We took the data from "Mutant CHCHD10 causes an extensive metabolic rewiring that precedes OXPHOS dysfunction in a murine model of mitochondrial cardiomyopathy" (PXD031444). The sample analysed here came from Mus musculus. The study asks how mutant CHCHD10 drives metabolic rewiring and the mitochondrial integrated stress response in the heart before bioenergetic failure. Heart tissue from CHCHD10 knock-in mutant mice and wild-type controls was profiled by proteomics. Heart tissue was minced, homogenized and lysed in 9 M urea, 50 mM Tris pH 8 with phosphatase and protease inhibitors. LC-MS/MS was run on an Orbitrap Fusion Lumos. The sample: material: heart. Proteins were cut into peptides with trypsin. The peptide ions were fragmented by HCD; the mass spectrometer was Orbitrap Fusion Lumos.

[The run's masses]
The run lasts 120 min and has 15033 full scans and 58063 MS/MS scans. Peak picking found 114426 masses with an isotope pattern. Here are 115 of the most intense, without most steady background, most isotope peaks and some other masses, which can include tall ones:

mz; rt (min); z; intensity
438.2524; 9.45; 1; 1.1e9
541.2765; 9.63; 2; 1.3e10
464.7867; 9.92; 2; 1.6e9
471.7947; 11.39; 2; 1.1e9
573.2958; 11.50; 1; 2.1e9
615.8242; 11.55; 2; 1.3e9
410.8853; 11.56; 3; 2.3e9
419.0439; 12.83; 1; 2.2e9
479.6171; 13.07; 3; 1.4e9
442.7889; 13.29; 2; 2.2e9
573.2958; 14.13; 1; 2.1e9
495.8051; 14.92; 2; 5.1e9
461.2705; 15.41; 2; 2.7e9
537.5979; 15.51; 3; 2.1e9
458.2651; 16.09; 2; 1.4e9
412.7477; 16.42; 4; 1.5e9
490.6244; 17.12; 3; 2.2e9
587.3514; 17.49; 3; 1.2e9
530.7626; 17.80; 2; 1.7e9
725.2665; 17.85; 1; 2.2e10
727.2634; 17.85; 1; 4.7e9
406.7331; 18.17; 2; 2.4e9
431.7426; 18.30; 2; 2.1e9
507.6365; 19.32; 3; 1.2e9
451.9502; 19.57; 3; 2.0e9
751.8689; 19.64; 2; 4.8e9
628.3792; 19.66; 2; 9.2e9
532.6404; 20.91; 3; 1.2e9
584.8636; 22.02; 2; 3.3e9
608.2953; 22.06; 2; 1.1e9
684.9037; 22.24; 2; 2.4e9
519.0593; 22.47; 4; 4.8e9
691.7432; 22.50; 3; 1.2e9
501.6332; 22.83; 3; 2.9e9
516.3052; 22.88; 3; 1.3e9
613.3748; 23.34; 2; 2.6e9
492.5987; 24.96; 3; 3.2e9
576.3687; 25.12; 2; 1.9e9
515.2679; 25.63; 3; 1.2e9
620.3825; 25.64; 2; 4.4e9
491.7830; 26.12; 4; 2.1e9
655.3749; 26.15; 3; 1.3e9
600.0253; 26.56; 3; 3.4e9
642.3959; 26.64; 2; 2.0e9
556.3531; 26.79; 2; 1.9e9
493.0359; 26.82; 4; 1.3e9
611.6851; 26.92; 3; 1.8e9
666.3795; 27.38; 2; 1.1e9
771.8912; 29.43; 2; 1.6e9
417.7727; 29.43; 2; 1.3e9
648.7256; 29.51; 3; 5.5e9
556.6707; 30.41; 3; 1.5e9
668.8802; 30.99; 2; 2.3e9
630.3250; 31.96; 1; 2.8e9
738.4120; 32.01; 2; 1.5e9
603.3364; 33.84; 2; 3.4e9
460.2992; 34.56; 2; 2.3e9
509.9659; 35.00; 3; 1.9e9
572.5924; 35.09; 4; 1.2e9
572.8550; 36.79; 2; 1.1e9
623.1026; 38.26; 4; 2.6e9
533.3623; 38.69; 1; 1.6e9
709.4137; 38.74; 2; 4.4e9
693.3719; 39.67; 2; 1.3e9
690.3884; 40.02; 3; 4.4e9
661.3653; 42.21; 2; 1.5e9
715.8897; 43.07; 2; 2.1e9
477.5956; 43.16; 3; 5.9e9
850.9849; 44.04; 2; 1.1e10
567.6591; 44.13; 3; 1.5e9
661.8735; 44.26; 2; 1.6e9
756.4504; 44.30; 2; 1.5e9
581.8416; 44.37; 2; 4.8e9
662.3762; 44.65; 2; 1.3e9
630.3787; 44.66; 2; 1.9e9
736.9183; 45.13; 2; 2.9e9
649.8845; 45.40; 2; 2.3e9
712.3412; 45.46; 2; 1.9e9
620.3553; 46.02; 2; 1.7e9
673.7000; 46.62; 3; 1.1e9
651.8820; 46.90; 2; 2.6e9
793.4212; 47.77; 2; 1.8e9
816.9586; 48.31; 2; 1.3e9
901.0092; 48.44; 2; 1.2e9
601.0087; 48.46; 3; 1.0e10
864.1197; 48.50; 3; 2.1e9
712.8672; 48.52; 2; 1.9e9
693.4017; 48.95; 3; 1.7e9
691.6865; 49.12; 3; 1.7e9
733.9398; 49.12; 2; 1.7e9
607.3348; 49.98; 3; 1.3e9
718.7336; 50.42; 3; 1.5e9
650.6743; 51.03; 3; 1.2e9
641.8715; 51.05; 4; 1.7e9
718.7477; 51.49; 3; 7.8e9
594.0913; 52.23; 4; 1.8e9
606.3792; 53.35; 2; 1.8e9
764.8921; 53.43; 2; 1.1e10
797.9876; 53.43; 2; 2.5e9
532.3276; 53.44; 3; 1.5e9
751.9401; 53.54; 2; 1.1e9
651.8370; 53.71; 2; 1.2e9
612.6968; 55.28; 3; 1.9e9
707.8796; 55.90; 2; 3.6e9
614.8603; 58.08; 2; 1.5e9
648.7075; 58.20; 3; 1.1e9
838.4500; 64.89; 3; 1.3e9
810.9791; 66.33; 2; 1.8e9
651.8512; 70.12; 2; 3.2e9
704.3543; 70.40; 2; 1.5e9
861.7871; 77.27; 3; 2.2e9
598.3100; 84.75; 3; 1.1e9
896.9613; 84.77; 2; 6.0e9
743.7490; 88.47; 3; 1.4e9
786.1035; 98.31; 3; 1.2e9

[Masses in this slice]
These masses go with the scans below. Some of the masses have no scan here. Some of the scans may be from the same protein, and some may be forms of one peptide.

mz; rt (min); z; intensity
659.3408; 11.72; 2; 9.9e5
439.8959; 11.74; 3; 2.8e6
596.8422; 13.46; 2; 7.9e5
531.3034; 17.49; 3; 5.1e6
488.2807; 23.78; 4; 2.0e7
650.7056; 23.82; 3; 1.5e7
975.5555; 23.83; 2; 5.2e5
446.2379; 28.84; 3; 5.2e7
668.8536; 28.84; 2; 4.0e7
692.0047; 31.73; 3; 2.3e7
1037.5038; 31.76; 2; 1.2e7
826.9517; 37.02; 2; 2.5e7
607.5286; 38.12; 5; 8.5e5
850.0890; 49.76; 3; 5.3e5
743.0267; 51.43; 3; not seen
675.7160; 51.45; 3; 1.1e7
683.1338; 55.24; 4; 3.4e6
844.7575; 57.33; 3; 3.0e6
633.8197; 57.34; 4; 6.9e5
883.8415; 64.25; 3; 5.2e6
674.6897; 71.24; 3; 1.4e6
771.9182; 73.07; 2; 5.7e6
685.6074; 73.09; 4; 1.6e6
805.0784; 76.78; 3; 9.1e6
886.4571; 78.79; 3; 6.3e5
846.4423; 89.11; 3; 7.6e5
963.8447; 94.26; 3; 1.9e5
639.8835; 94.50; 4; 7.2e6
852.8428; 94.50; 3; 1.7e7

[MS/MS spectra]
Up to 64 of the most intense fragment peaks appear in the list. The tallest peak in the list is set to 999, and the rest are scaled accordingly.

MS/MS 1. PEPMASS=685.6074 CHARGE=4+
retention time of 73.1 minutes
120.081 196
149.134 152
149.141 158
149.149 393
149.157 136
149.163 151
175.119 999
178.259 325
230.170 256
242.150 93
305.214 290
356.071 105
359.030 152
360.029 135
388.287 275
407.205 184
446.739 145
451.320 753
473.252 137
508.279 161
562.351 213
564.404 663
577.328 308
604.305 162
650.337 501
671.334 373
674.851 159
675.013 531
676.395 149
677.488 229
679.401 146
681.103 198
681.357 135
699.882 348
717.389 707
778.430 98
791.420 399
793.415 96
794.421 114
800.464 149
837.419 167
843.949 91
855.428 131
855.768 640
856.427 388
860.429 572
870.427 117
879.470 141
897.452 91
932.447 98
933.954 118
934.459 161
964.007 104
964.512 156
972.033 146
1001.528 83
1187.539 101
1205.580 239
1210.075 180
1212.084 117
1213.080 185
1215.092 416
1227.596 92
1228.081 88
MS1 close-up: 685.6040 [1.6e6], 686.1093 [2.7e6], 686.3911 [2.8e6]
Peaks accounted for: 175.12 (y1+) | 650.34 (y18+++) | 793.42 (y23+++) | 577.33 (b4+) | 676.40 (b5+) | 791.42 (b6+) | 681.10 (precursor-H2O++++) | 681.36 (precursor-NH3++++) | 305.21 (cleaved tag)
ID: [TMTpro]-GTGGVDTAAVADVYDISNIDRIGR
Reliability: low
Could also be: none in contention

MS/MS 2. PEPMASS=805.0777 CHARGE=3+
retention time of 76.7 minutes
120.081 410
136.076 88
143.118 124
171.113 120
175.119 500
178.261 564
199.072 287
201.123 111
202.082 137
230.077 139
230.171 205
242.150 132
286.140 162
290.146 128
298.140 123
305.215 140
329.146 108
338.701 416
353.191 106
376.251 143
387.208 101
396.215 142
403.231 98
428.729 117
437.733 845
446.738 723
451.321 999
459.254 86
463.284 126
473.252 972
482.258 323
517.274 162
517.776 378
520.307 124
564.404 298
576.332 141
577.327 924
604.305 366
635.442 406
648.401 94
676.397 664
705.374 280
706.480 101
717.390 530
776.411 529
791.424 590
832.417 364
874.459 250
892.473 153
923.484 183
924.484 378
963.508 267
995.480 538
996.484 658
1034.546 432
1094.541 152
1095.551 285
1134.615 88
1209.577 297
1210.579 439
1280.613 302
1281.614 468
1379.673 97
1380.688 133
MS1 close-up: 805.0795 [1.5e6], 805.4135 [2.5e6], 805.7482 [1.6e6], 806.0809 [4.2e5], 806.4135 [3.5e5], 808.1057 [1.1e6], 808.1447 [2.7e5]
Peaks accounted for: 175.12 (y1+) | 290.15 (y2+) | 403.23 (y3+) | 517.27 (y4+) | 604.31 (y5+) | 717.39 (y6+) | 832.42 (y7+) | 995.48 (y8+) | 1094.54 (y9+) | 1209.58 (y10+) | 1280.61 (y11+) | 1379.67 (y12+) | 463.28 (b2+) | 520.31 (b3+) | 577.33 (b4+) | 676.40 (b5+) | 791.42 (b6+) | 892.47 (b7+) | 963.51 (b8+) | 1034.55 (b9+) | 874.46 (b7-H2O+) | 648.40 (a5+) | 242.15 (int. AAV) | 286.14 (int. VAD) | 329.15 (int. GGVD) | 136.08 (immonium Y) | 305.22 (cleaved tag) | 996.48 (y8+ isotope) | 1210.58 (y10+ isotope) | 1281.61 (y11+ isotope)
ID: [TMTpro]-GTGGVDTAAVADVYDISNIDR
Reliability: very high
Could also be: none in contention

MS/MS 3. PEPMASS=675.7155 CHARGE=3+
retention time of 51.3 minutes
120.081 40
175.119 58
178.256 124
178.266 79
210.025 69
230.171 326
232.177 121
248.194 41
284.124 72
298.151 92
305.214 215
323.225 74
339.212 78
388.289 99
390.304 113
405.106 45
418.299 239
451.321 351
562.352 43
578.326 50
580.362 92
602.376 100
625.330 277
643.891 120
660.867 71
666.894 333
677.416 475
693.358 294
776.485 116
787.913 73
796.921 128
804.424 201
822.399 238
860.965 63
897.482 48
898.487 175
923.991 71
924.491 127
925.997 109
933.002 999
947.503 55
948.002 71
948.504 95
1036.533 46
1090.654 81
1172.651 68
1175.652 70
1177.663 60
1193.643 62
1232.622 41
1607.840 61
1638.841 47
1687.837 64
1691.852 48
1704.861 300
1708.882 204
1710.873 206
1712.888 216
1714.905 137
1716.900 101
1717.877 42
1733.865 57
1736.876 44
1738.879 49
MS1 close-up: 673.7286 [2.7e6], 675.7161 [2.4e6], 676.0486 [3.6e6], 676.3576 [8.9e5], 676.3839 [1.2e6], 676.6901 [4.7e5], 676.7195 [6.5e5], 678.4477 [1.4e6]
Peaks accounted for: 451.32 (y1+) | 580.36 (y2+) | 677.42 (y3+) | 339.21 (y3++) | 776.49 (y4+) | 1090.65 (y7+) | 602.38 (y8++) | 666.89 (y9++) | 1607.84 (y11+) | 804.42 (y11++) | 418.30 (b1+) | 578.33 (b2+) | 693.36 (b3+) | 822.40 (b4+) | 1036.53 (b6+) | 625.33 (b8++) | 787.91 (b11++) | 562.35 (y2-H2O+) | 1232.62 (b8-NH3+) | 390.30 (a1+) | 405.11 (int. C[Carbamidomethyl]DE) | 305.21 (cleaved tag)
ID: [TMTpro]-IC[Carbamidomethyl]DEITGRVPEK[TMTpro]
Reliability: very high
Could also be: none in contention

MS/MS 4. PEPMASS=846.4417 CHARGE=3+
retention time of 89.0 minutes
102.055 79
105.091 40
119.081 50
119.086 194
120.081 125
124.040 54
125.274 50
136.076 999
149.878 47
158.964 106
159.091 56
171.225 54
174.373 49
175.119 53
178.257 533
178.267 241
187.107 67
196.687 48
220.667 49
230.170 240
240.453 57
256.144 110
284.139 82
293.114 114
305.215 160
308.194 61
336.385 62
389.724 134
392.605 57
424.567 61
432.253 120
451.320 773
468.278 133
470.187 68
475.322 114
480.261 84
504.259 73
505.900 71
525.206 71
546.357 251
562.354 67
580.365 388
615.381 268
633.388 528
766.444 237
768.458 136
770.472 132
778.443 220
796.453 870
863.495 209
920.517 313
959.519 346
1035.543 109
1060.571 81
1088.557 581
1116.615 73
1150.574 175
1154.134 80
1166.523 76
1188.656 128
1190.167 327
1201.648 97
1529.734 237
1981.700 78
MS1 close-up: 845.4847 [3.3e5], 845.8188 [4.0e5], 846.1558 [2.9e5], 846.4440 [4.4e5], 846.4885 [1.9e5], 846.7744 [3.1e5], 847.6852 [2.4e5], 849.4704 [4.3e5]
Peaks accounted for: 451.32 (y1+) | 580.37 (y2+) | 766.44 (y3+) | 863.50 (y4+) | 432.25 (y4++) | 920.52 (y5+) | 1035.54 (y6+) | 1150.57 (y7+) | 475.32 (b2+) | 546.36 (b3+) | 633.39 (b4+) | 796.45 (b5+) | 959.52 (b6+) | 1088.56 (b7+) | 1201.65 (b8+) | 562.35 (y2-H2O+) | 615.38 (b4-H2O+) | 778.44 (b5-H2O+) | 768.46 (a5+) | 1060.57 (a7+) | 187.11 (int. SV) | 256.14 (int. PW-CO) | 284.14 (int. PW) | 293.11 (int. YE) | 102.06 (immonium E) | 136.08 (immonium Y) | 159.09 (immonium W) | 305.22 (cleaved tag)
ID: [TMTpro]-GLASYYEISVDDGPWEK[TMTpro]
Reliability: very high
Could also be: none in contention

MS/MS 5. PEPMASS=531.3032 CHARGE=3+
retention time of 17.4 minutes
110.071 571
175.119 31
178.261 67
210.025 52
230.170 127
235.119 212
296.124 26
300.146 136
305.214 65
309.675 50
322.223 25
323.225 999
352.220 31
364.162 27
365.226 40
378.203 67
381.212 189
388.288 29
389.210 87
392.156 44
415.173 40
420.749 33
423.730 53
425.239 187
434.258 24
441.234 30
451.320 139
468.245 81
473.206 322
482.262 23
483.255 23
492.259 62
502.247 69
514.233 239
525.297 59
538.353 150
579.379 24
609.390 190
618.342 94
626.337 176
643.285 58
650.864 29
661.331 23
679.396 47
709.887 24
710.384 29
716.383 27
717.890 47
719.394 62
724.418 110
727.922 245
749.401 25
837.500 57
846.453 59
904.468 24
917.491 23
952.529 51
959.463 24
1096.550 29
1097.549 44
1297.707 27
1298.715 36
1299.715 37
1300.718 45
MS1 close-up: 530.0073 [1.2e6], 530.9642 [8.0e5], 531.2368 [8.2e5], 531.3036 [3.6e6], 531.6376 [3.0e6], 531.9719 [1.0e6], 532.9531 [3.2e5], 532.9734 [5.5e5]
Peaks accounted for: 451.32 (y1+) | 538.35 (y2+) | 609.39 (y3+) | 724.42 (y4+) | 837.50 (y5+) | 952.53 (y6+) | 378.20 (b4++) | 492.26 (b6++) | 483.26 (b6-H2O++) | 525.30 (precursor-H2O+++) | 110.07 (immonium H) | 305.21 (cleaved tag)
ID: [TMTpro]-HPTDLDASK[TMTpro]
Reliability: very high
Could also be: none in contention

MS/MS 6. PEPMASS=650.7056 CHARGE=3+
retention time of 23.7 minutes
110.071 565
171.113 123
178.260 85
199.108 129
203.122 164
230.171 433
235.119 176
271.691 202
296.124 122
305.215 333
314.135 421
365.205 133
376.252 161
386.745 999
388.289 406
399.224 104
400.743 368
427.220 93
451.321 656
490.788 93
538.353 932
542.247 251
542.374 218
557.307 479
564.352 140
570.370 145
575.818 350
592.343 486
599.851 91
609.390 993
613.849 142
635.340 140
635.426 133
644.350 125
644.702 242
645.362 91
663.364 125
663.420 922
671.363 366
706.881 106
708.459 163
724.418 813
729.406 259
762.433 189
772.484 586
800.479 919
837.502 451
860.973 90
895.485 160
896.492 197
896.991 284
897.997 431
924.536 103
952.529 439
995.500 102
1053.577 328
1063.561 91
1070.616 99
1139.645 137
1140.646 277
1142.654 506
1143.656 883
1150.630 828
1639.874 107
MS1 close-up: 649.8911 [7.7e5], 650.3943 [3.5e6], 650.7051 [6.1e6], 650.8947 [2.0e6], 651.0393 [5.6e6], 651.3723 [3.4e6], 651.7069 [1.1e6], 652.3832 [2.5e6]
Relative to scan 5, this peptide measures about 358.21 Da heavier. The peaks in common include that scan's y1+, y2+, y3+, y4+, y5+ and y6+. Shifted by that mass, divided by the ion's charge: that scan's b4++ to 557.31 (b7++ here), b6++ to 671.36 (b9++ here).
Peaks accounted for: 451.32 (y1+) | 538.35 (y2+) | 609.39 (y3+) | 724.42 (y4+) | 837.50 (y5+) | 952.53 (y6+) | 1053.58 (y7+) | 1150.63 (y8+) | 575.82 (y8++) | 644.35 (y9++) | 663.42 (b3+) | 800.48 (b4+) | 400.74 (b4++) | 557.31 (b7++) | 613.85 (b8++) | 671.36 (b9++) | 706.88 (b10++) | 635.34 (y9-H2O++) | 490.79 (b6-H2O++) | 203.12 (a2+) | 635.43 (a3+) | 772.48 (a4+) | 644.70 (precursor-H2O+++) | 171.11 (int. PT-CO) | 199.11 (int. PT) | 235.12 (int. HP) | 296.12 (int. PTD-H2O) | 314.14 (int. PTD) | 427.22 (int. PTDL) | 542.25 (int. PTDLD) | 542.37 (int. K[TMTpro]H-CO) | 564.35 (int. MK[TMTpro]) | 570.37 (int. K[TMTpro]H) | 110.07 (immonium H) | 305.22 (cleaved tag)
ID: VMK[TMTpro]HPTDLDASK[TMTpro]
Reliability: very high
Could also be: none in contention

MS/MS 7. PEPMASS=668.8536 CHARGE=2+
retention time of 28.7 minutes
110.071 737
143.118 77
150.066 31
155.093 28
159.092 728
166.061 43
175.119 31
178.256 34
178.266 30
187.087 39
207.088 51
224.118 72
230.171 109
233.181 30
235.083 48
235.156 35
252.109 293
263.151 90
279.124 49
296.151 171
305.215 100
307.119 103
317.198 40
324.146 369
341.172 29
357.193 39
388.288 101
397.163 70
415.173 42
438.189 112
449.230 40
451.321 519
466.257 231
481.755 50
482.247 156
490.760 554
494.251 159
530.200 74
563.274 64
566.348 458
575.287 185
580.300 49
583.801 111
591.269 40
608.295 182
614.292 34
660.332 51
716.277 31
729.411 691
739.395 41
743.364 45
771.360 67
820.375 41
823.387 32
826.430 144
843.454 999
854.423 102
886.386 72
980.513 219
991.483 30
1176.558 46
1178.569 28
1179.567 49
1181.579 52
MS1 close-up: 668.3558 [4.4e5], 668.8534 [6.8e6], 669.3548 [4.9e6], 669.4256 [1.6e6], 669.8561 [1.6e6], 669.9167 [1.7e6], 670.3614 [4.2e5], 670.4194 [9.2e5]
Peaks accounted for: 451.32 (y1+) | 566.35 (y2+) | 729.41 (y3+) | 843.45 (y4+) | 980.51 (y5+) | 490.76 (y5++) | 583.80 (y6++) | 357.19 (b3+) | 494.25 (b4+) | 608.30 (b5+) | 771.36 (b6+) | 886.39 (b7+) | 826.43 (y4-NH3+) | 481.76 (y5-H2O++) | 482.25 (y5-NH3++) | 575.29 (y6-NH3++) | 591.27 (b5-NH3+) | 143.12 (a2+) | 466.26 (a4+) | 580.30 (a5+) | 743.36 (a6+) | 252.11 (int. HN) | 296.15 (int. WH-CO) | 324.15 (int. WH) | 415.17 (int. HNY) | 438.19 (int. WHN) | 530.20 (int. HNYD) | 110.07 (immonium H) | 159.09 (immonium W) | 305.22 (cleaved tag)
ID: GIWHNYDK[TMTpro]
Reliability: very high
Could also be: none in contention

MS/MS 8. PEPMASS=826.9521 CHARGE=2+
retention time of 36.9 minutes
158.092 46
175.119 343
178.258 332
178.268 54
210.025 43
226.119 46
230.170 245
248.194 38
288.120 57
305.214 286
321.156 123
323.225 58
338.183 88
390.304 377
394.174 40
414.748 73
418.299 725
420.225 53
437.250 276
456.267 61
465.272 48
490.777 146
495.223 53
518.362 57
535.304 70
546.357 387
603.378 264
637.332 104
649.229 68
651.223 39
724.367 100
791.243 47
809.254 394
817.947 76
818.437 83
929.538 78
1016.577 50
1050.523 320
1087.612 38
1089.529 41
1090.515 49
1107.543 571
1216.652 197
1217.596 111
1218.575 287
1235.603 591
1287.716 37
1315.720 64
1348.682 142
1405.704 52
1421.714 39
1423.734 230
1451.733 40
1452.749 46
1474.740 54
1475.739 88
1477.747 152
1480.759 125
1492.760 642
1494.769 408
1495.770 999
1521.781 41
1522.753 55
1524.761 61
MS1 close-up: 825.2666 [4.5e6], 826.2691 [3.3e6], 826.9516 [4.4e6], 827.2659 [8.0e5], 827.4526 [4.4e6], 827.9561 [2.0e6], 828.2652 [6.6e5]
Peaks accounted for: 175.12 (y1+) | 338.18 (y2+) | 437.25 (y3+) | 637.33 (y5+) | 724.37 (y6+) | 1050.52 (y9+) | 1107.54 (y10+) | 1235.60 (y11+) | 418.30 (b1+) | 546.36 (b2+) | 603.38 (b3+) | 929.54 (b6+) | 1016.58 (b7+) | 1087.61 (b8+) | 1216.65 (b9+) | 1315.72 (b10+) | 158.09 (y1-NH3+) | 321.16 (y2-NH3+) | 420.23 (y3-NH3+) | 1089.53 (y10-H2O+) | 1090.52 (y10-NH3+) | 1217.60 (y11-H2O+) | 1218.58 (y11-NH3+) | 390.30 (a1+) | 518.36 (a2+) | 817.95 (precursor-H2O++) | 818.44 (precursor-NH3++) | 226.12 (int. PQ) | 288.12 (int. SAE) | 305.21 (cleaved tag)
ID: [TMTpro]-LQGPQTSAEVYR
Reliability: very high
Could also be: none in contention

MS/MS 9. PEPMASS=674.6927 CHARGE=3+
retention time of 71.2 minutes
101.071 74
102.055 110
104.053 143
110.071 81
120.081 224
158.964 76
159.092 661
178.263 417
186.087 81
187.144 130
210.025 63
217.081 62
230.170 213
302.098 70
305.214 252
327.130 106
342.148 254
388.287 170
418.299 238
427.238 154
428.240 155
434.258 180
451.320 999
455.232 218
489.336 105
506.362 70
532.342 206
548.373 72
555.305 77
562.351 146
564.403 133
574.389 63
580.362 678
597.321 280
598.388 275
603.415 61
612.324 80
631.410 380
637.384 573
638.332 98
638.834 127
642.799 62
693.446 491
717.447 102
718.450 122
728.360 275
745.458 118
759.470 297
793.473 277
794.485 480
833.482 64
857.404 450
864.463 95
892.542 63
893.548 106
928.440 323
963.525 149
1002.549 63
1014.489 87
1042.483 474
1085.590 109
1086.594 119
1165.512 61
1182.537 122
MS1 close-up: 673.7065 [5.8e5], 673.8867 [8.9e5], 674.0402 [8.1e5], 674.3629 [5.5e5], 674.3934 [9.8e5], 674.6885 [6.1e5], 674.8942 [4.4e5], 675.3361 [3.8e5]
Peaks accounted for: 451.32 (y1+) | 580.36 (y2+) | 693.45 (y3+) | 434.26 (b1+) | 597.32 (b2+) | 728.36 (b3+) | 857.40 (b4+) | 928.44 (b5+) | 1042.48 (b6+) | 562.35 (y2-H2O+) | 1014.49 (a6+) | 186.09 (int. AN) | 102.06 (immonium E) | 104.05 (immonium M) | 159.09 (immonium W) | 305.21 (cleaved tag)
ID: [TMTpro]-EYMEANWTLEK[TMTpro]
Reliability: high
Could also be: none in contention

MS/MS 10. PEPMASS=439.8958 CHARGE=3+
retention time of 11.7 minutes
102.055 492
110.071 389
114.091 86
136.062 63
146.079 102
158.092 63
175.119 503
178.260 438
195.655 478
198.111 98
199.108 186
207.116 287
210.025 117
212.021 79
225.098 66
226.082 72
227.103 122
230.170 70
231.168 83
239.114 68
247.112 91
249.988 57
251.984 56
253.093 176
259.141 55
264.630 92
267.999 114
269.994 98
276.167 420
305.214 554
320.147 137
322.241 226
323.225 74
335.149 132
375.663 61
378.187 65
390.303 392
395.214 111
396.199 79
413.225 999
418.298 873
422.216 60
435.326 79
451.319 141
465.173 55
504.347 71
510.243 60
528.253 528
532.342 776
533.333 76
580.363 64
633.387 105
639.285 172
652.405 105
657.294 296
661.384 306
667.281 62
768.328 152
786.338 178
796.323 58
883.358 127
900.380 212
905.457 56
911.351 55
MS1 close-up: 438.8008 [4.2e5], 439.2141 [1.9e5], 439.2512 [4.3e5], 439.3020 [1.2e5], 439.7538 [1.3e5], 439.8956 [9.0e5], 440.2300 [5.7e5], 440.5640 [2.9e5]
Peaks accounted for: 175.12 (y1+) | 276.17 (y2+) | 413.23 (y3+) | 207.12 (y3++) | 528.25 (y4+) | 264.63 (y4++) | 657.29 (y5+) | 786.34 (y6+) | 900.38 (y7+) | 418.30 (b1+) | 532.34 (b2+) | 661.38 (b3+) | 905.46 (b5+) | 158.09 (y1-NH3+) | 259.14 (y2-NH3+) | 395.21 (y3-H2O+) | 396.20 (y3-NH3+) | 198.11 (y3-H2O++) | 510.24 (y4-H2O+) | 639.29 (y5-H2O+) | 320.15 (y5-H2O++) | 768.33 (y6-H2O+) | 883.36 (y7-NH3+) | 390.30 (a1+) | 504.35 (a2+) | 633.39 (a3+) | 225.10 (int. DH-CO) | 239.11 (int. HT) | 253.09 (int. DH) | 102.06 (immonium E) | 110.07 (immonium H) | 305.21 (cleaved tag)
ID: [TMTpro]-INEEDHTR
Reliability: very high
Could also be: none in contention

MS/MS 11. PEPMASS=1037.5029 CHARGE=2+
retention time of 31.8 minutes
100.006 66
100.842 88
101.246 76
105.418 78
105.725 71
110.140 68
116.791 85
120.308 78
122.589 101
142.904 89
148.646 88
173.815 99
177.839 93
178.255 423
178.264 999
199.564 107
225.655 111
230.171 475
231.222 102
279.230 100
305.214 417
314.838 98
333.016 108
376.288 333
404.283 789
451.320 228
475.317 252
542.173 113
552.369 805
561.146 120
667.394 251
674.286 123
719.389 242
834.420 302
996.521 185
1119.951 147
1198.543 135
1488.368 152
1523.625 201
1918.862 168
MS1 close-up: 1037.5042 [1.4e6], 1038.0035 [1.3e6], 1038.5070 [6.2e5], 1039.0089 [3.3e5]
Peaks accounted for: 451.32 (y1+) | 552.37 (y2+) | 667.39 (y3+) | 996.52 (y6+) | 404.28 (b1+) | 475.32 (b2+) | 719.39 (b4+) | 834.42 (b5+) | 376.29 (a1+) | 305.21 (cleaved tag)
ID: [TMTpro]-VAEDDEDDDVDTK[TMTpro]
Reliability: very high
Could also be: none in contention

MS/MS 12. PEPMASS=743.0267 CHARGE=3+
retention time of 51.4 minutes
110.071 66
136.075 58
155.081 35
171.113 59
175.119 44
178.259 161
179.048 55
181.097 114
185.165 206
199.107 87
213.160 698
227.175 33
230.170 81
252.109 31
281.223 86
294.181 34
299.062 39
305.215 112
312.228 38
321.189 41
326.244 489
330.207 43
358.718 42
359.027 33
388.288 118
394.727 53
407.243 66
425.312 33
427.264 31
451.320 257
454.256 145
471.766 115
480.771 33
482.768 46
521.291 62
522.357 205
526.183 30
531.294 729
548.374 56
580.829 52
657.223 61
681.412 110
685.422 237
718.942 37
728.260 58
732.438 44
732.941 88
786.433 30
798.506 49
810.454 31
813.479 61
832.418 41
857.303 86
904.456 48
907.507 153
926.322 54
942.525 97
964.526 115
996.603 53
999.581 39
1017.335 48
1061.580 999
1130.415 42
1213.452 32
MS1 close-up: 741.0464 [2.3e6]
Peaks accounted for: 451.32 (y1+) | 522.36 (y2+) | 685.42 (y3+) | 798.51 (y4+) | 996.60 (y6+) | 252.11 (b2+) | 526.18 (b4+) | 657.22 (b5+) | 728.26 (b6+) | 857.30 (b7+) | 1017.34 (b8+) | 1130.42 (b9+) | 1213.45 (b10-H2O+) | 110.07 (immonium H) | 136.08 (immonium Y) | 305.22 (cleaved tag)
ID: HNNC[Carbamidomethyl]MAEC[Carbamidomethyl]LTPTIYAK[TMTpro]
Reliability: very high
Could also be: none in contention

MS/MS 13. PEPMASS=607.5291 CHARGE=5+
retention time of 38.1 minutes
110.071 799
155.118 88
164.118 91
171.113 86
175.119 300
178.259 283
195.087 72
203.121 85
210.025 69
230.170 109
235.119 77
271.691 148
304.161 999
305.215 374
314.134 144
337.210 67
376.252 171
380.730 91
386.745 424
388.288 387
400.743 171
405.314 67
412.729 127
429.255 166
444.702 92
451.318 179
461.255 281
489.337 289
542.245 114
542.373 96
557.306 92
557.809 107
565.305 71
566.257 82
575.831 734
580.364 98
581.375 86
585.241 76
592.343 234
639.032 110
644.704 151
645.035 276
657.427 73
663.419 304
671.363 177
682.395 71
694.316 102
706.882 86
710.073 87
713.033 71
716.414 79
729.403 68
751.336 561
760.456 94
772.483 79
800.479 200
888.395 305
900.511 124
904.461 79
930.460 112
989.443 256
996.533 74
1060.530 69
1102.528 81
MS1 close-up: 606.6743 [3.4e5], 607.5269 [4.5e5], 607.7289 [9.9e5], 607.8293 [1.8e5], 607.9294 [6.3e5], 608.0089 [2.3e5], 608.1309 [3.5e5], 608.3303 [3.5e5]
Compared with scan 6, this peptide measures about 1083.51 Da heavier. Recurring here: scan 6's b3+, b4+, b4++, b7++, b9++ and b10++.
Peaks accounted for: 175.12 (y1+) | 304.16 (y2+) | 566.26 (y4+) | 694.32 (y5+) | 751.34 (y6+) | 888.40 (y7+) | 444.70 (y7++) | 989.44 (y8+) | 1102.53 (y9+) | 904.46 (y13++) | 713.03 (y16+++) | 663.42 (b3+) | 800.48 (b4+) | 400.74 (b4++) | 557.31 (b7++) | 671.36 (b9++) | 706.88 (b10++) | 644.70 (b12+++) | 682.40 (b13+++) | 1060.53 (y16-NH3++) | 203.12 (a2+) | 772.48 (a4+) | 195.09 (int. HG) | 235.12 (int. HP) | 314.13 (int. PTD) | 542.25 (int. PTDLD) | 110.07 (immonium H) | 305.22 (cleaved tag) | 557.81 (b7++ isotope) | 645.04 (b12+++ isotope)
ID: VMK[TMTpro]HPTDLDASK[TMTpro]ITHGQFDER
Reliability: very high
Could also be: none in contention

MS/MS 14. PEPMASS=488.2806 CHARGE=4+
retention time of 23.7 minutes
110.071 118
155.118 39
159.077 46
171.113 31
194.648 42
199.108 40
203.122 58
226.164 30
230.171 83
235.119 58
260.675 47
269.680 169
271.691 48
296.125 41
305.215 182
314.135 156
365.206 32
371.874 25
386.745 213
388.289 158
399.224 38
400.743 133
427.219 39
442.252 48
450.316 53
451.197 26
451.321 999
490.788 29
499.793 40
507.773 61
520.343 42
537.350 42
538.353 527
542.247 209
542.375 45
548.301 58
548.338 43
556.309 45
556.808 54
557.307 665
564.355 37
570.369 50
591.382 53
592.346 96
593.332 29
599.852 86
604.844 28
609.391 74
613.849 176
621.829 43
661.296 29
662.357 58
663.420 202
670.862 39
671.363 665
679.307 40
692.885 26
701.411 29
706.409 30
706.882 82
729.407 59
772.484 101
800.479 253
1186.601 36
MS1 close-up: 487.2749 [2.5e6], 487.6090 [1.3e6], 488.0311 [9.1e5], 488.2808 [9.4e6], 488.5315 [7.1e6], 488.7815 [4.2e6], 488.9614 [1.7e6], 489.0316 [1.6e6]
The same neutral mass as scan 6, in a different charge state and at about the same time. The peaks in common include that scan's b4++, b7++, b8++, b9++, b10++, y1+, y2+ and y3+.
Peaks accounted for: 451.32 (y1+) | 226.16 (y1++) | 538.35 (y2+) | 269.68 (y2++) | 609.39 (y3+) | 663.42 (b3+) | 800.48 (b4+) | 400.74 (b4++) | 499.79 (b6++) | 557.31 (b7++) | 371.87 (b7+++) | 613.85 (b8++) | 671.36 (b9++) | 706.88 (b10++) | 520.34 (y2-H2O+) | 260.68 (y2-H2O++) | 591.38 (y3-H2O+) | 706.41 (y4-H2O+) | 490.79 (b6-H2O++) | 548.30 (b7-H2O++) | 604.84 (b8-H2O++) | 662.36 (b9-H2O++) | 203.12 (a2+) | 772.48 (a4+) | 159.08 (int. AS) | 171.11 (int. PT-CO) | 199.11 (int. PT) | 235.12 (int. HP) | 296.13 (int. PTD-H2O) | 314.14 (int. PTD) | 427.22 (int. PTDL) | 451.20 (int. HPTD) | 542.25 (int. PTDLD) | 542.38 (int. K[TMTpro]H-CO) | 564.36 (int. MK[TMTpro]) | 570.37 (int. K[TMTpro]H) | 701.41 (int. MK[TMTpro]H) | 110.07 (immonium H) | 305.22 (cleaved tag)
ID: VMK[TMTpro]HPTDLDASK[TMTpro]
Reliability: very high
Could also be: none in contention

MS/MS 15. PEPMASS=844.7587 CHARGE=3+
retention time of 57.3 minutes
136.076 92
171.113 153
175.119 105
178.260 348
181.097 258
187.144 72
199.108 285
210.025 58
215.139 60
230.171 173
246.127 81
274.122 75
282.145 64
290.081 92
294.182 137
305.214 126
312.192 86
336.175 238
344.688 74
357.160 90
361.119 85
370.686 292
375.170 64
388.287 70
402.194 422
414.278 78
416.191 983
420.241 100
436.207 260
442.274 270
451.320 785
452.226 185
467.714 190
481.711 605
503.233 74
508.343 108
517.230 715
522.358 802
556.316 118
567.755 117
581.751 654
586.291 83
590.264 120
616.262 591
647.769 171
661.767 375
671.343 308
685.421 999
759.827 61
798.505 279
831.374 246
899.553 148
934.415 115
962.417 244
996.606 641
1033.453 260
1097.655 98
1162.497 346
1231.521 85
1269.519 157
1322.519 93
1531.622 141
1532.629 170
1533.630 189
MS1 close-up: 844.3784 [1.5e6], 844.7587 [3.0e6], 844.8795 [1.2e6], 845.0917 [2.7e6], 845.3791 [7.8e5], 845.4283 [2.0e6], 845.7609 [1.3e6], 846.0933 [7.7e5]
Against scan 12, the neutral mass is about 305.20 Da heavier. The peaks in common include scan 12's y1+, y2+, y3+, y4+ and y6+. Shifted by that mass: that scan's b4+ to 831.37, b5+ to 962.42, b6+ to 1033.45, b7+ to 1162.50, b8+ to 1322.52.
Peaks accounted for: 451.32 (y1+) | 522.36 (y2+) | 685.42 (y3+) | 798.51 (y4+) | 899.55 (y5+) | 996.61 (y6+) | 1097.66 (y7+) | 442.27 (b1+) | 556.32 (b2+) | 671.34 (b3+) | 336.18 (b3++) | 831.37 (b4+) | 416.19 (b4++) | 962.42 (b5+) | 481.71 (b5++) | 1033.45 (b6+) | 517.23 (b6++) | 1162.50 (b7+) | 581.75 (b7++) | 1322.52 (b8+) | 661.77 (b8++) | 759.83 (b10-H2O++) | 414.28 (a1+) | 934.42 (a5+) | 171.11 (int. TP-CO) | 181.10 (int. TP-H2O) | 187.14 (int. LT-CO) | 199.11 (int. TP) | 215.14 (int. LT) | 246.13 (int. C[Carbamidomethyl]L-CO) | 274.12 (int. C[Carbamidomethyl]L) | 290.08 (int. EC[Carbamidomethyl]) | 294.18 (int. LTP-H2O) | 312.19 (int. LTP) | 357.16 (int. C[Carbamidomethyl]LT-H2O) | 361.12 (int. AEC[Carbamidomethyl]) | 375.17 (int. C[Carbamidomethyl]LT) | 136.08 (immonium Y) | 305.21 (cleaved tag)
ID: [TMTpro]-HNN[Deamidated]C[Carbamidomethyl]MAEC[Carbamidomethyl]LTPTIYAK[TMTpro]
Reliability: high
Could also be: [TMTpro]-HN[Deamidated]NC[Carbamidomethyl]MAEC[Carbamidomethyl]LTPTIYAK[TMTpro] - very low

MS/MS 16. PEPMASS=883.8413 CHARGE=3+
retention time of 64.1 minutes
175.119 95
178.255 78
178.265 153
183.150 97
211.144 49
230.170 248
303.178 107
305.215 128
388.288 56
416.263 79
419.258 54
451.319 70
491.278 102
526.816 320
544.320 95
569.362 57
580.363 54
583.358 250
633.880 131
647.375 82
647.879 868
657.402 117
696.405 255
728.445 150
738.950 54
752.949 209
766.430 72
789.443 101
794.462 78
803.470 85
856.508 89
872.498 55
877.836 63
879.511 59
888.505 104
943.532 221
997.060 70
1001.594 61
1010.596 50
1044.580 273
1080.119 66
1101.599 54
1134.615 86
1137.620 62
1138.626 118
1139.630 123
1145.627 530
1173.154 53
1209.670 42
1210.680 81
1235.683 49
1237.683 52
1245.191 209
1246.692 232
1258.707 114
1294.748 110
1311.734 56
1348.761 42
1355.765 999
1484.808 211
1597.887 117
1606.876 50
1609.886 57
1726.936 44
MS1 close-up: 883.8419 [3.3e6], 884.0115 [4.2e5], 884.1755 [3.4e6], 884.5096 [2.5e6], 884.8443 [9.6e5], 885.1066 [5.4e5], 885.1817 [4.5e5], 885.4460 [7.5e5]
Peaks accounted for: 175.12 (y1+) | 303.18 (y3+) | 416.26 (y4+) | 544.32 (y5+) | 657.40 (y6+) | 728.45 (y7+) | 856.51 (y8+) | 943.53 (y9+) | 1044.58 (y10+) | 1145.63 (y11+) | 1258.71 (y12+) | 1355.77 (y13+) | 1484.81 (y14+) | 1597.89 (y15+) | 1726.94 (y16+) | 1080.12 (y17++) | 491.28 (b2+) | 526.82 (b4++) | 583.36 (b5++) | 1294.75 (b6+) | 647.88 (b6++) | 696.41 (b7++) | 752.95 (b8++) | 803.47 (b9++) | 997.06 (b13++) | 794.46 (b9-H2O++) | 888.51 (b11-H2O++) | 877.84 (precursor-H2O+++) | 183.15 (int. PI-CO) | 211.14 (int. PI) | 305.22 (cleaved tag)
ID: [TMTpro]-GEK[TMTpro]ELEPITTSQALQIAGR
Reliability: very high
Could also be: none in contention
Apparently also in the isolation window: [TMTpro]-NLQEVLGEEK[TMTpro] (2+), giving 451.32 (y1+) | 580.36 (y2+) | 766.43 (y4+) | 789.44 (b4+) | 879.51 (y5+) | 1001.59 (b6+) | 1235.68 (y8+) | 1348.76 (y9+)

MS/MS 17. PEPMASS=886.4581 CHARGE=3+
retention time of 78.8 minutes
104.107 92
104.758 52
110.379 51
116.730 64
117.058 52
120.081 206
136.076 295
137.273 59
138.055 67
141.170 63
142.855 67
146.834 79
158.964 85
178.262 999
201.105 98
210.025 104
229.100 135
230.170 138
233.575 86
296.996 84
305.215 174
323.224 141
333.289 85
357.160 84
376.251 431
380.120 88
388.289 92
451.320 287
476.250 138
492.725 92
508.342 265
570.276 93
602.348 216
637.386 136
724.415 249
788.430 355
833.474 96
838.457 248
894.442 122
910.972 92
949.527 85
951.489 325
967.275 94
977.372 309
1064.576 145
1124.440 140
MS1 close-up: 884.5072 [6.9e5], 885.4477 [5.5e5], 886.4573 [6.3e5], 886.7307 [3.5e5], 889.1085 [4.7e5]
Peaks accounted for: 451.32 (y1+) | 508.34 (y2+) | 637.39 (y3+) | 724.42 (y4+) | 838.46 (y5+) | 376.25 (b1+) | 602.35 (b3+) | 788.43 (b4+) | 951.49 (b5+) | 1064.58 (b6+) | 136.08 (immonium Y) | 305.22 (cleaved tag)
ID: [TMTpro]-APEWYIGDQNPMLNSEGK[TMTpro]
Reliability: very high
Could also be: none in contention

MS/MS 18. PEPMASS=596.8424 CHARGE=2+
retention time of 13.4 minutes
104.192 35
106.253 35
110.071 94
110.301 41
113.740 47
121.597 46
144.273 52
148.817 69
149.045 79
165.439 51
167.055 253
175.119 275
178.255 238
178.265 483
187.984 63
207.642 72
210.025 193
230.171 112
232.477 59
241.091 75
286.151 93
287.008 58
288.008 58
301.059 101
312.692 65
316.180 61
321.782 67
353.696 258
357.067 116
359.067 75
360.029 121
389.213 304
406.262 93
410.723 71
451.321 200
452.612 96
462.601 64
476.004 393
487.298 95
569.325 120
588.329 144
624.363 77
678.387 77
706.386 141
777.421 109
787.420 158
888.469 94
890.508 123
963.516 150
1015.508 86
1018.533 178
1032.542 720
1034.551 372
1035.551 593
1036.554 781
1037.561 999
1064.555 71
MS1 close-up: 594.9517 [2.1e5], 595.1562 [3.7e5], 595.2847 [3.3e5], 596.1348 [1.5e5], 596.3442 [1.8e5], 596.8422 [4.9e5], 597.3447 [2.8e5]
Peaks accounted for: 175.12 (y1+) | 487.30 (y4+) | 624.36 (y5+) | 787.42 (y6+) | 406.26 (b1+) | 569.33 (b2+) | 706.39 (b3+) | 777.42 (b4+) | 389.21 (b4++) | 890.51 (b5+) | 286.15 (y2-NH3+) | 678.39 (a3+) | 588.33 (precursor-NH3++) | 110.07 (immonium H)
ID: [TMTpro]-TYHAIQR
Reliability: very high
Could also be: none in contention

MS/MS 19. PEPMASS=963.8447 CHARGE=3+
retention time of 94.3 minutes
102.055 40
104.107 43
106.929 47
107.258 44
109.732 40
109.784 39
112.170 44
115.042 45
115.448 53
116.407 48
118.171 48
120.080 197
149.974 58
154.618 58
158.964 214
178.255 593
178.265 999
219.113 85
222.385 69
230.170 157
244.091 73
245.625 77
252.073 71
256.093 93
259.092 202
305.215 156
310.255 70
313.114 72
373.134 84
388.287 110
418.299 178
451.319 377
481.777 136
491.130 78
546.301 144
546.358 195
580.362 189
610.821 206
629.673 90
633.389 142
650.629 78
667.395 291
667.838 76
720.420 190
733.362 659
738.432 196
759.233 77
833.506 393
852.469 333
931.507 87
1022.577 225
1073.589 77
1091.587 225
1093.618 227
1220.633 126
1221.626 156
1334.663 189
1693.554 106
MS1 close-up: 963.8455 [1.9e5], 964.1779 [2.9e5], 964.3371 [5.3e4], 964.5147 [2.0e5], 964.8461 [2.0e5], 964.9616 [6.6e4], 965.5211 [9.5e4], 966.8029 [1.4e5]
Peaks accounted for: 451.32 (y1+) | 580.36 (y2+) | 667.40 (y3+) | 738.43 (y4+) | 852.47 (y5+) | 1022.58 (y7+) | 1093.62 (y8+) | 418.30 (b1+) | 546.36 (b2+) | 633.39 (b3+) | 720.42 (b4+) | 833.51 (b5+) | 1091.59 (b7+) | 1220.63 (b8+) | 1334.66 (b9+) | 1073.59 (b7-H2O+) | 373.13 (int. EEN) | 102.06 (immonium E) | 120.08 (immonium F) | 305.22 (cleaved tag) | 1221.63 (b8+ isotope)
ID: [TMTpro]-IQSSLEEENMFAIAGINASEK[TMTpro]
Reliability: very high
Could also be: none in contention

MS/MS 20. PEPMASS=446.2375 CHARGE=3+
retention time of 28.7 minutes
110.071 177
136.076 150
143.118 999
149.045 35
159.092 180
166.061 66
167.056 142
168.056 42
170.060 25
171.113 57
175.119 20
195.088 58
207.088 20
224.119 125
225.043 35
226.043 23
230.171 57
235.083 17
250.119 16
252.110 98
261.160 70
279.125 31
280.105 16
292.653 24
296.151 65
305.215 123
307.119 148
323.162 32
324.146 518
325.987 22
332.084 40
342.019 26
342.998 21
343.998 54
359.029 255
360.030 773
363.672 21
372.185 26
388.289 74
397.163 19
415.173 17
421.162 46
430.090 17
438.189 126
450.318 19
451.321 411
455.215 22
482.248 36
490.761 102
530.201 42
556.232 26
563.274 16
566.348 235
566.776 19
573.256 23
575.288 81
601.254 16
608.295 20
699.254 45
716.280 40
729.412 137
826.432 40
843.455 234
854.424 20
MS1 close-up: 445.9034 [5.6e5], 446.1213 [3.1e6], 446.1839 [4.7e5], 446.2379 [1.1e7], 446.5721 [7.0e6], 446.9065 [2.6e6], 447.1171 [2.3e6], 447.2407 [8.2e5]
The same neutral mass as scan 7, in a different charge state and at about the same time. Recurring here: that scan's b5+, y1+, y2+, y3+, y4+ and y5++.
Peaks accounted for: 451.32 (y1+) | 566.35 (y2+) | 729.41 (y3+) | 843.46 (y4+) | 490.76 (y5++) | 171.11 (b2+) | 608.30 (b5+) | 826.43 (y4-NH3+) | 482.25 (y5-NH3++) | 575.29 (y6-NH3++) | 143.12 (a2+) | 252.11 (int. HN) | 296.15 (int. WH-CO) | 324.15 (int. WH) | 415.17 (int. HNY) | 438.19 (int. WHN) | 530.20 (int. HNYD) | 601.25 (int. WHNY) | 110.07 (immonium H) | 136.08 (immonium Y) | 159.09 (immonium W) | 305.22 (cleaved tag)
ID: GIWHNYDK[TMTpro]
Reliability: very high
Could also be: none in contention

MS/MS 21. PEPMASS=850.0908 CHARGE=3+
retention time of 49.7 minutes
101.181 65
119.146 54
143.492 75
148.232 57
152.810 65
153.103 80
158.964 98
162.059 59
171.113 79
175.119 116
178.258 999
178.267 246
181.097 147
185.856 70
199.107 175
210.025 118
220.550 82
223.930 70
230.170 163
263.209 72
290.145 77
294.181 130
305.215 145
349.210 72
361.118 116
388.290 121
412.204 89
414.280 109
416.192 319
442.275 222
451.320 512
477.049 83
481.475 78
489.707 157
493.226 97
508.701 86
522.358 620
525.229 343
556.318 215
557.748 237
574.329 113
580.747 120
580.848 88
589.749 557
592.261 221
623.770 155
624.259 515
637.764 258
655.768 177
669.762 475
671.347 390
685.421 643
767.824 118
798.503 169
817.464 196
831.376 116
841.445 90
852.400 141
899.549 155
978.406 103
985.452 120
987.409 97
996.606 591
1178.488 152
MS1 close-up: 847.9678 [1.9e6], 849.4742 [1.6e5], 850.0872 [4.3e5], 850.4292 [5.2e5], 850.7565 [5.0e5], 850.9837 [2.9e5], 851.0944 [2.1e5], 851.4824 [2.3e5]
Compared with scan 15, this peptide measures about 16.00 Da heavier. The peaks in common include scan 15's b4+, b4++, y1+, y2+, y3+, y4+, y5+ and y6+. Shifted by that mass, divided by the ion's charge: that scan's b5+ to 978.41, b5++ to 489.71, b6++ to 525.23, b7+ to 1178.49, b7++ to 589.75.
Peaks accounted for: 451.32 (y1+) | 522.36 (y2+) | 685.42 (y3+) | 798.50 (y4+) | 899.55 (y5+) | 996.61 (y6+) | 442.28 (b1+) | 556.32 (b2+) | 671.35 (b3+) | 831.38 (b4+) | 416.19 (b4++) | 978.41 (b5+) | 489.71 (b5++) | 525.23 (b6++) | 1178.49 (b7+) | 589.75 (b7++) | 669.76 (b8++) | 985.45 (b6-CH4SO+) | 580.75 (b7-H2O++) | 767.82 (b10-H2O++) | 414.28 (a1+) | 171.11 (int. TP-CO) | 181.10 (int. TP-H2O) | 199.11 (int. TP) | 361.12 (int. AEC[Carbamidomethyl]) | 305.22 (cleaved tag)
ID: [TMTpro]-HNN[Deamidated]C[Carbamidomethyl]M[Oxidation]AEC[Carbamidomethyl]LTPTIYAK[TMTpro]
Reliability: high
Could also be: none in contention

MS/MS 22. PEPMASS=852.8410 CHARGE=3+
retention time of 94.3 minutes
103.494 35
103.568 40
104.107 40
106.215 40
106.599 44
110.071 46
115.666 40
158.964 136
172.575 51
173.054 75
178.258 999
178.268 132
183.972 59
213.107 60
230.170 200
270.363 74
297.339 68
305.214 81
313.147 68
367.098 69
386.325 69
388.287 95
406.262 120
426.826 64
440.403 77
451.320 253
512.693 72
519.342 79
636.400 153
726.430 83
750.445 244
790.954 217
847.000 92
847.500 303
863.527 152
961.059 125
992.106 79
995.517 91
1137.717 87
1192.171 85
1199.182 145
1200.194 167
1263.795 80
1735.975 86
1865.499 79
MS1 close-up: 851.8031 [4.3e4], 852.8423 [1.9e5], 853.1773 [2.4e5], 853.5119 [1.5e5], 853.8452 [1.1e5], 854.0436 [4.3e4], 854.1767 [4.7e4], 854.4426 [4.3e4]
Peaks accounted for: 451.32 (y1+) | 636.40 (y3+) | 750.45 (y4+) | 863.53 (y5+) | 406.26 (b1+) | 519.34 (b2+) | 726.43 (b7++) | 790.95 (b8++) | 847.50 (b9++) | 961.06 (b11++) | 305.21 (cleaved tag)
ID: [TMTpro]-TIEELEK[TMTpro]ELLNGQK[TMTpro]
Reliability: very high
Could also be: none in contention

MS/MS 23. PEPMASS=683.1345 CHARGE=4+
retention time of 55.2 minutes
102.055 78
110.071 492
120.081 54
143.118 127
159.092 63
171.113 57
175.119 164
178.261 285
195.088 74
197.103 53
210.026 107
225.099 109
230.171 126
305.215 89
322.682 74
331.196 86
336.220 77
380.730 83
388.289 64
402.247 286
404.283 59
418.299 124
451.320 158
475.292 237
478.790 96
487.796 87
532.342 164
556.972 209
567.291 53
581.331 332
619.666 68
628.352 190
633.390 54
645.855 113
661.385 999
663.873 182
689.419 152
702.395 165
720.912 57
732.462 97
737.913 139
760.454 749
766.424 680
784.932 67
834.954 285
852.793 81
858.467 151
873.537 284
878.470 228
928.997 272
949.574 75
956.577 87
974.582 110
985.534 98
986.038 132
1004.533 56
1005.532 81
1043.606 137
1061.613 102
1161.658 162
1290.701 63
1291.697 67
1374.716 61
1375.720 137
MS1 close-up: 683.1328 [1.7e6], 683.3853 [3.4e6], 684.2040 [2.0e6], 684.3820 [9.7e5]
Peaks accounted for: 175.12 (y1+) | 402.25 (y3+) | 949.57 (y5+) | 475.29 (y5++) | 1161.66 (y7+) | 581.33 (y7++) | 1290.70 (y8+) | 645.86 (y8++) | 702.40 (y9++) | 737.91 (y10++) | 766.42 (y11++) | 834.95 (y12++) | 556.97 (y12+++) | 878.47 (y13++) | 929.00 (y14++) | 619.67 (y14+++) | 985.53 (y15++) | 418.30 (b1+) | 532.34 (b2+) | 661.39 (b3+) | 760.45 (b4+) | 873.54 (b5+) | 974.58 (b6+) | 1061.61 (b7+) | 628.35 (b9++) | 663.87 (b10++) | 784.93 (b12++) | 956.58 (b6-H2O+) | 1043.61 (b7-H2O+) | 633.39 (a3+) | 732.46 (a4+) | 195.09 (int. HG) | 197.10 (int. SH-CO) | 225.10 (int. SH) | 102.06 (immonium E) | 110.07 (immonium H) | 305.22 (cleaved tag) | 986.04 (y15++ isotope) | 1291.70 (y8+ isotope)
ID: [TMTpro]-LNEVITSHGAIEPDK[TMTpro]DNIR
Reliability: very high
Could also be: none in contention

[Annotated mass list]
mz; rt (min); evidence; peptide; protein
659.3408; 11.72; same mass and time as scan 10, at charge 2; [TMTpro]-INEEDHTR; Ckmt2
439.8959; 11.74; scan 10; [TMTpro]-INEEDHTR; Ckmt2
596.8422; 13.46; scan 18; [TMTpro]-TYHAIQR; Supv3l1
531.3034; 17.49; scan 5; [TMTpro]-HPTDLDASK[TMTpro]; Ckmt2
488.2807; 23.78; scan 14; VMK[TMTpro]HPTDLDASK[TMTpro]; Ckmt2
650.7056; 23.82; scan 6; VMK[TMTpro]HPTDLDASK[TMTpro]; Ckmt2
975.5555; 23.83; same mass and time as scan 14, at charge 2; VMK[TMTpro]HPTDLDASK[TMTpro]; Ckmt2
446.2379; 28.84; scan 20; GIWHNYDK[TMTpro]; Ckmt2
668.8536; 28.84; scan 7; GIWHNYDK[TMTpro]; Ckmt2
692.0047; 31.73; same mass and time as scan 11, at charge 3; [TMTpro]-VAEDDEDDDVDTK[TMTpro]; Ptma
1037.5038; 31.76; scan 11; [TMTpro]-VAEDDEDDDVDTK[TMTpro]; Ptma
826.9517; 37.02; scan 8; [TMTpro]-LQGPQTSAEVYR; Gpd1l
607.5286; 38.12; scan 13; VMK[TMTpro]HPTDLDASK[TMTpro]ITHGQFDER; Ckmt2
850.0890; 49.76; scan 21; [TMTpro]-HNN[Deamidated]C[Carbamidomethyl]M[Oxidation]AEC[Carbamidomethyl]LTPTIYAK[TMTpro]; Ckmt2
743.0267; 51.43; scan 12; HNNC[Carbamidomethyl]MAEC[Carbamidomethyl]LTPTIYAK[TMTpro]; Ckmt2
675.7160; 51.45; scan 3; [TMTpro]-IC[Carbamidomethyl]DEITGRVPEK[TMTpro]; Gpd1l
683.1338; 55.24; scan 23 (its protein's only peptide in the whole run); [TMTpro]-LNEVITSHGAIEPDK[TMTpro]DNIR; Nmt2 (rests on one peptide)
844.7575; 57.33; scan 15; [TMTpro]-HNN[Deamidated]C[Carbamidomethyl]MAEC[Carbamidomethyl]LTPTIYAK[TMTpro] (site uncertain); Ckmt2
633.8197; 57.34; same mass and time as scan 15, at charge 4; [TMTpro]-HNN[Deamidated]C[Carbamidomethyl]MAEC[Carbamidomethyl]LTPTIYAK[TMTpro] (site uncertain); Ckmt2
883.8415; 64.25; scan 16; [TMTpro]-GEK[TMTpro]ELEPITTSQALQIAGR; Supv3l1
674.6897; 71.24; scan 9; [TMTpro]-EYMEANWTLEK[TMTpro]; Nup107
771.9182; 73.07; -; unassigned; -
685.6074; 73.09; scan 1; [TMTpro]-GTGGVDTAAVADVYDISNIDRIGR (uncertain); Ckmt2, if the peptide is right
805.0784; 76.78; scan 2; [TMTpro]-GTGGVDTAAVADVYDISNIDR; Ckmt2
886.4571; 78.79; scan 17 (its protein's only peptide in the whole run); [TMTpro]-APEWYIGDQNPMLNSEGK[TMTpro]; Selenop (rests on one peptide)
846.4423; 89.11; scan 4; [TMTpro]-GLASYYEISVDDGPWEK[TMTpro]; Nadk2
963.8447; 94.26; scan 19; [TMTpro]-IQSSLEEENMFAIAGINASEK[TMTpro]; Nup107
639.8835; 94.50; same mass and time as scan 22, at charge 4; [TMTpro]-TIEELEK[TMTpro]ELLNGQK[TMTpro]; Gpd1l
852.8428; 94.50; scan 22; [TMTpro]-TIEELEK[TMTpro]ELLNGQK[TMTpro]; Gpd1l

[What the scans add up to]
- Scans 2, 5, 6, 7, 10, 12, 13, 14, 15, 20 and 21: 7 peptides of Creatine kinase S-type, mitochondrial (Ckmt2, Q6P8J7). These scans cover residues 60-75, 138-158, 250-257, 263-270 and 355-375 of its 419 residues. Scan 1 may belong here too.
- Scans 3, 8 and 22: 3 peptides of Glycerol-3-phosphate dehydrogenase 1-like protein (Gpd1l, Q3ULJ0). These scans cover residues 103-114 and 285-310 of its 351 residues.
- Scans 9 and 19: 2 peptides of Nuclear pore complex protein Nup107 (Nup107, Q8BH74). These scans cover residues 231-251 and 482-492 of its 926 residues.
- Scans 16 and 18: 2 peptides of ATP-dependent RNA helicase SUPV3L1, mitochondrial (Supv3l1, Q80YD1). These scans cover residues 214-220 and 452-470 of its 779 residues.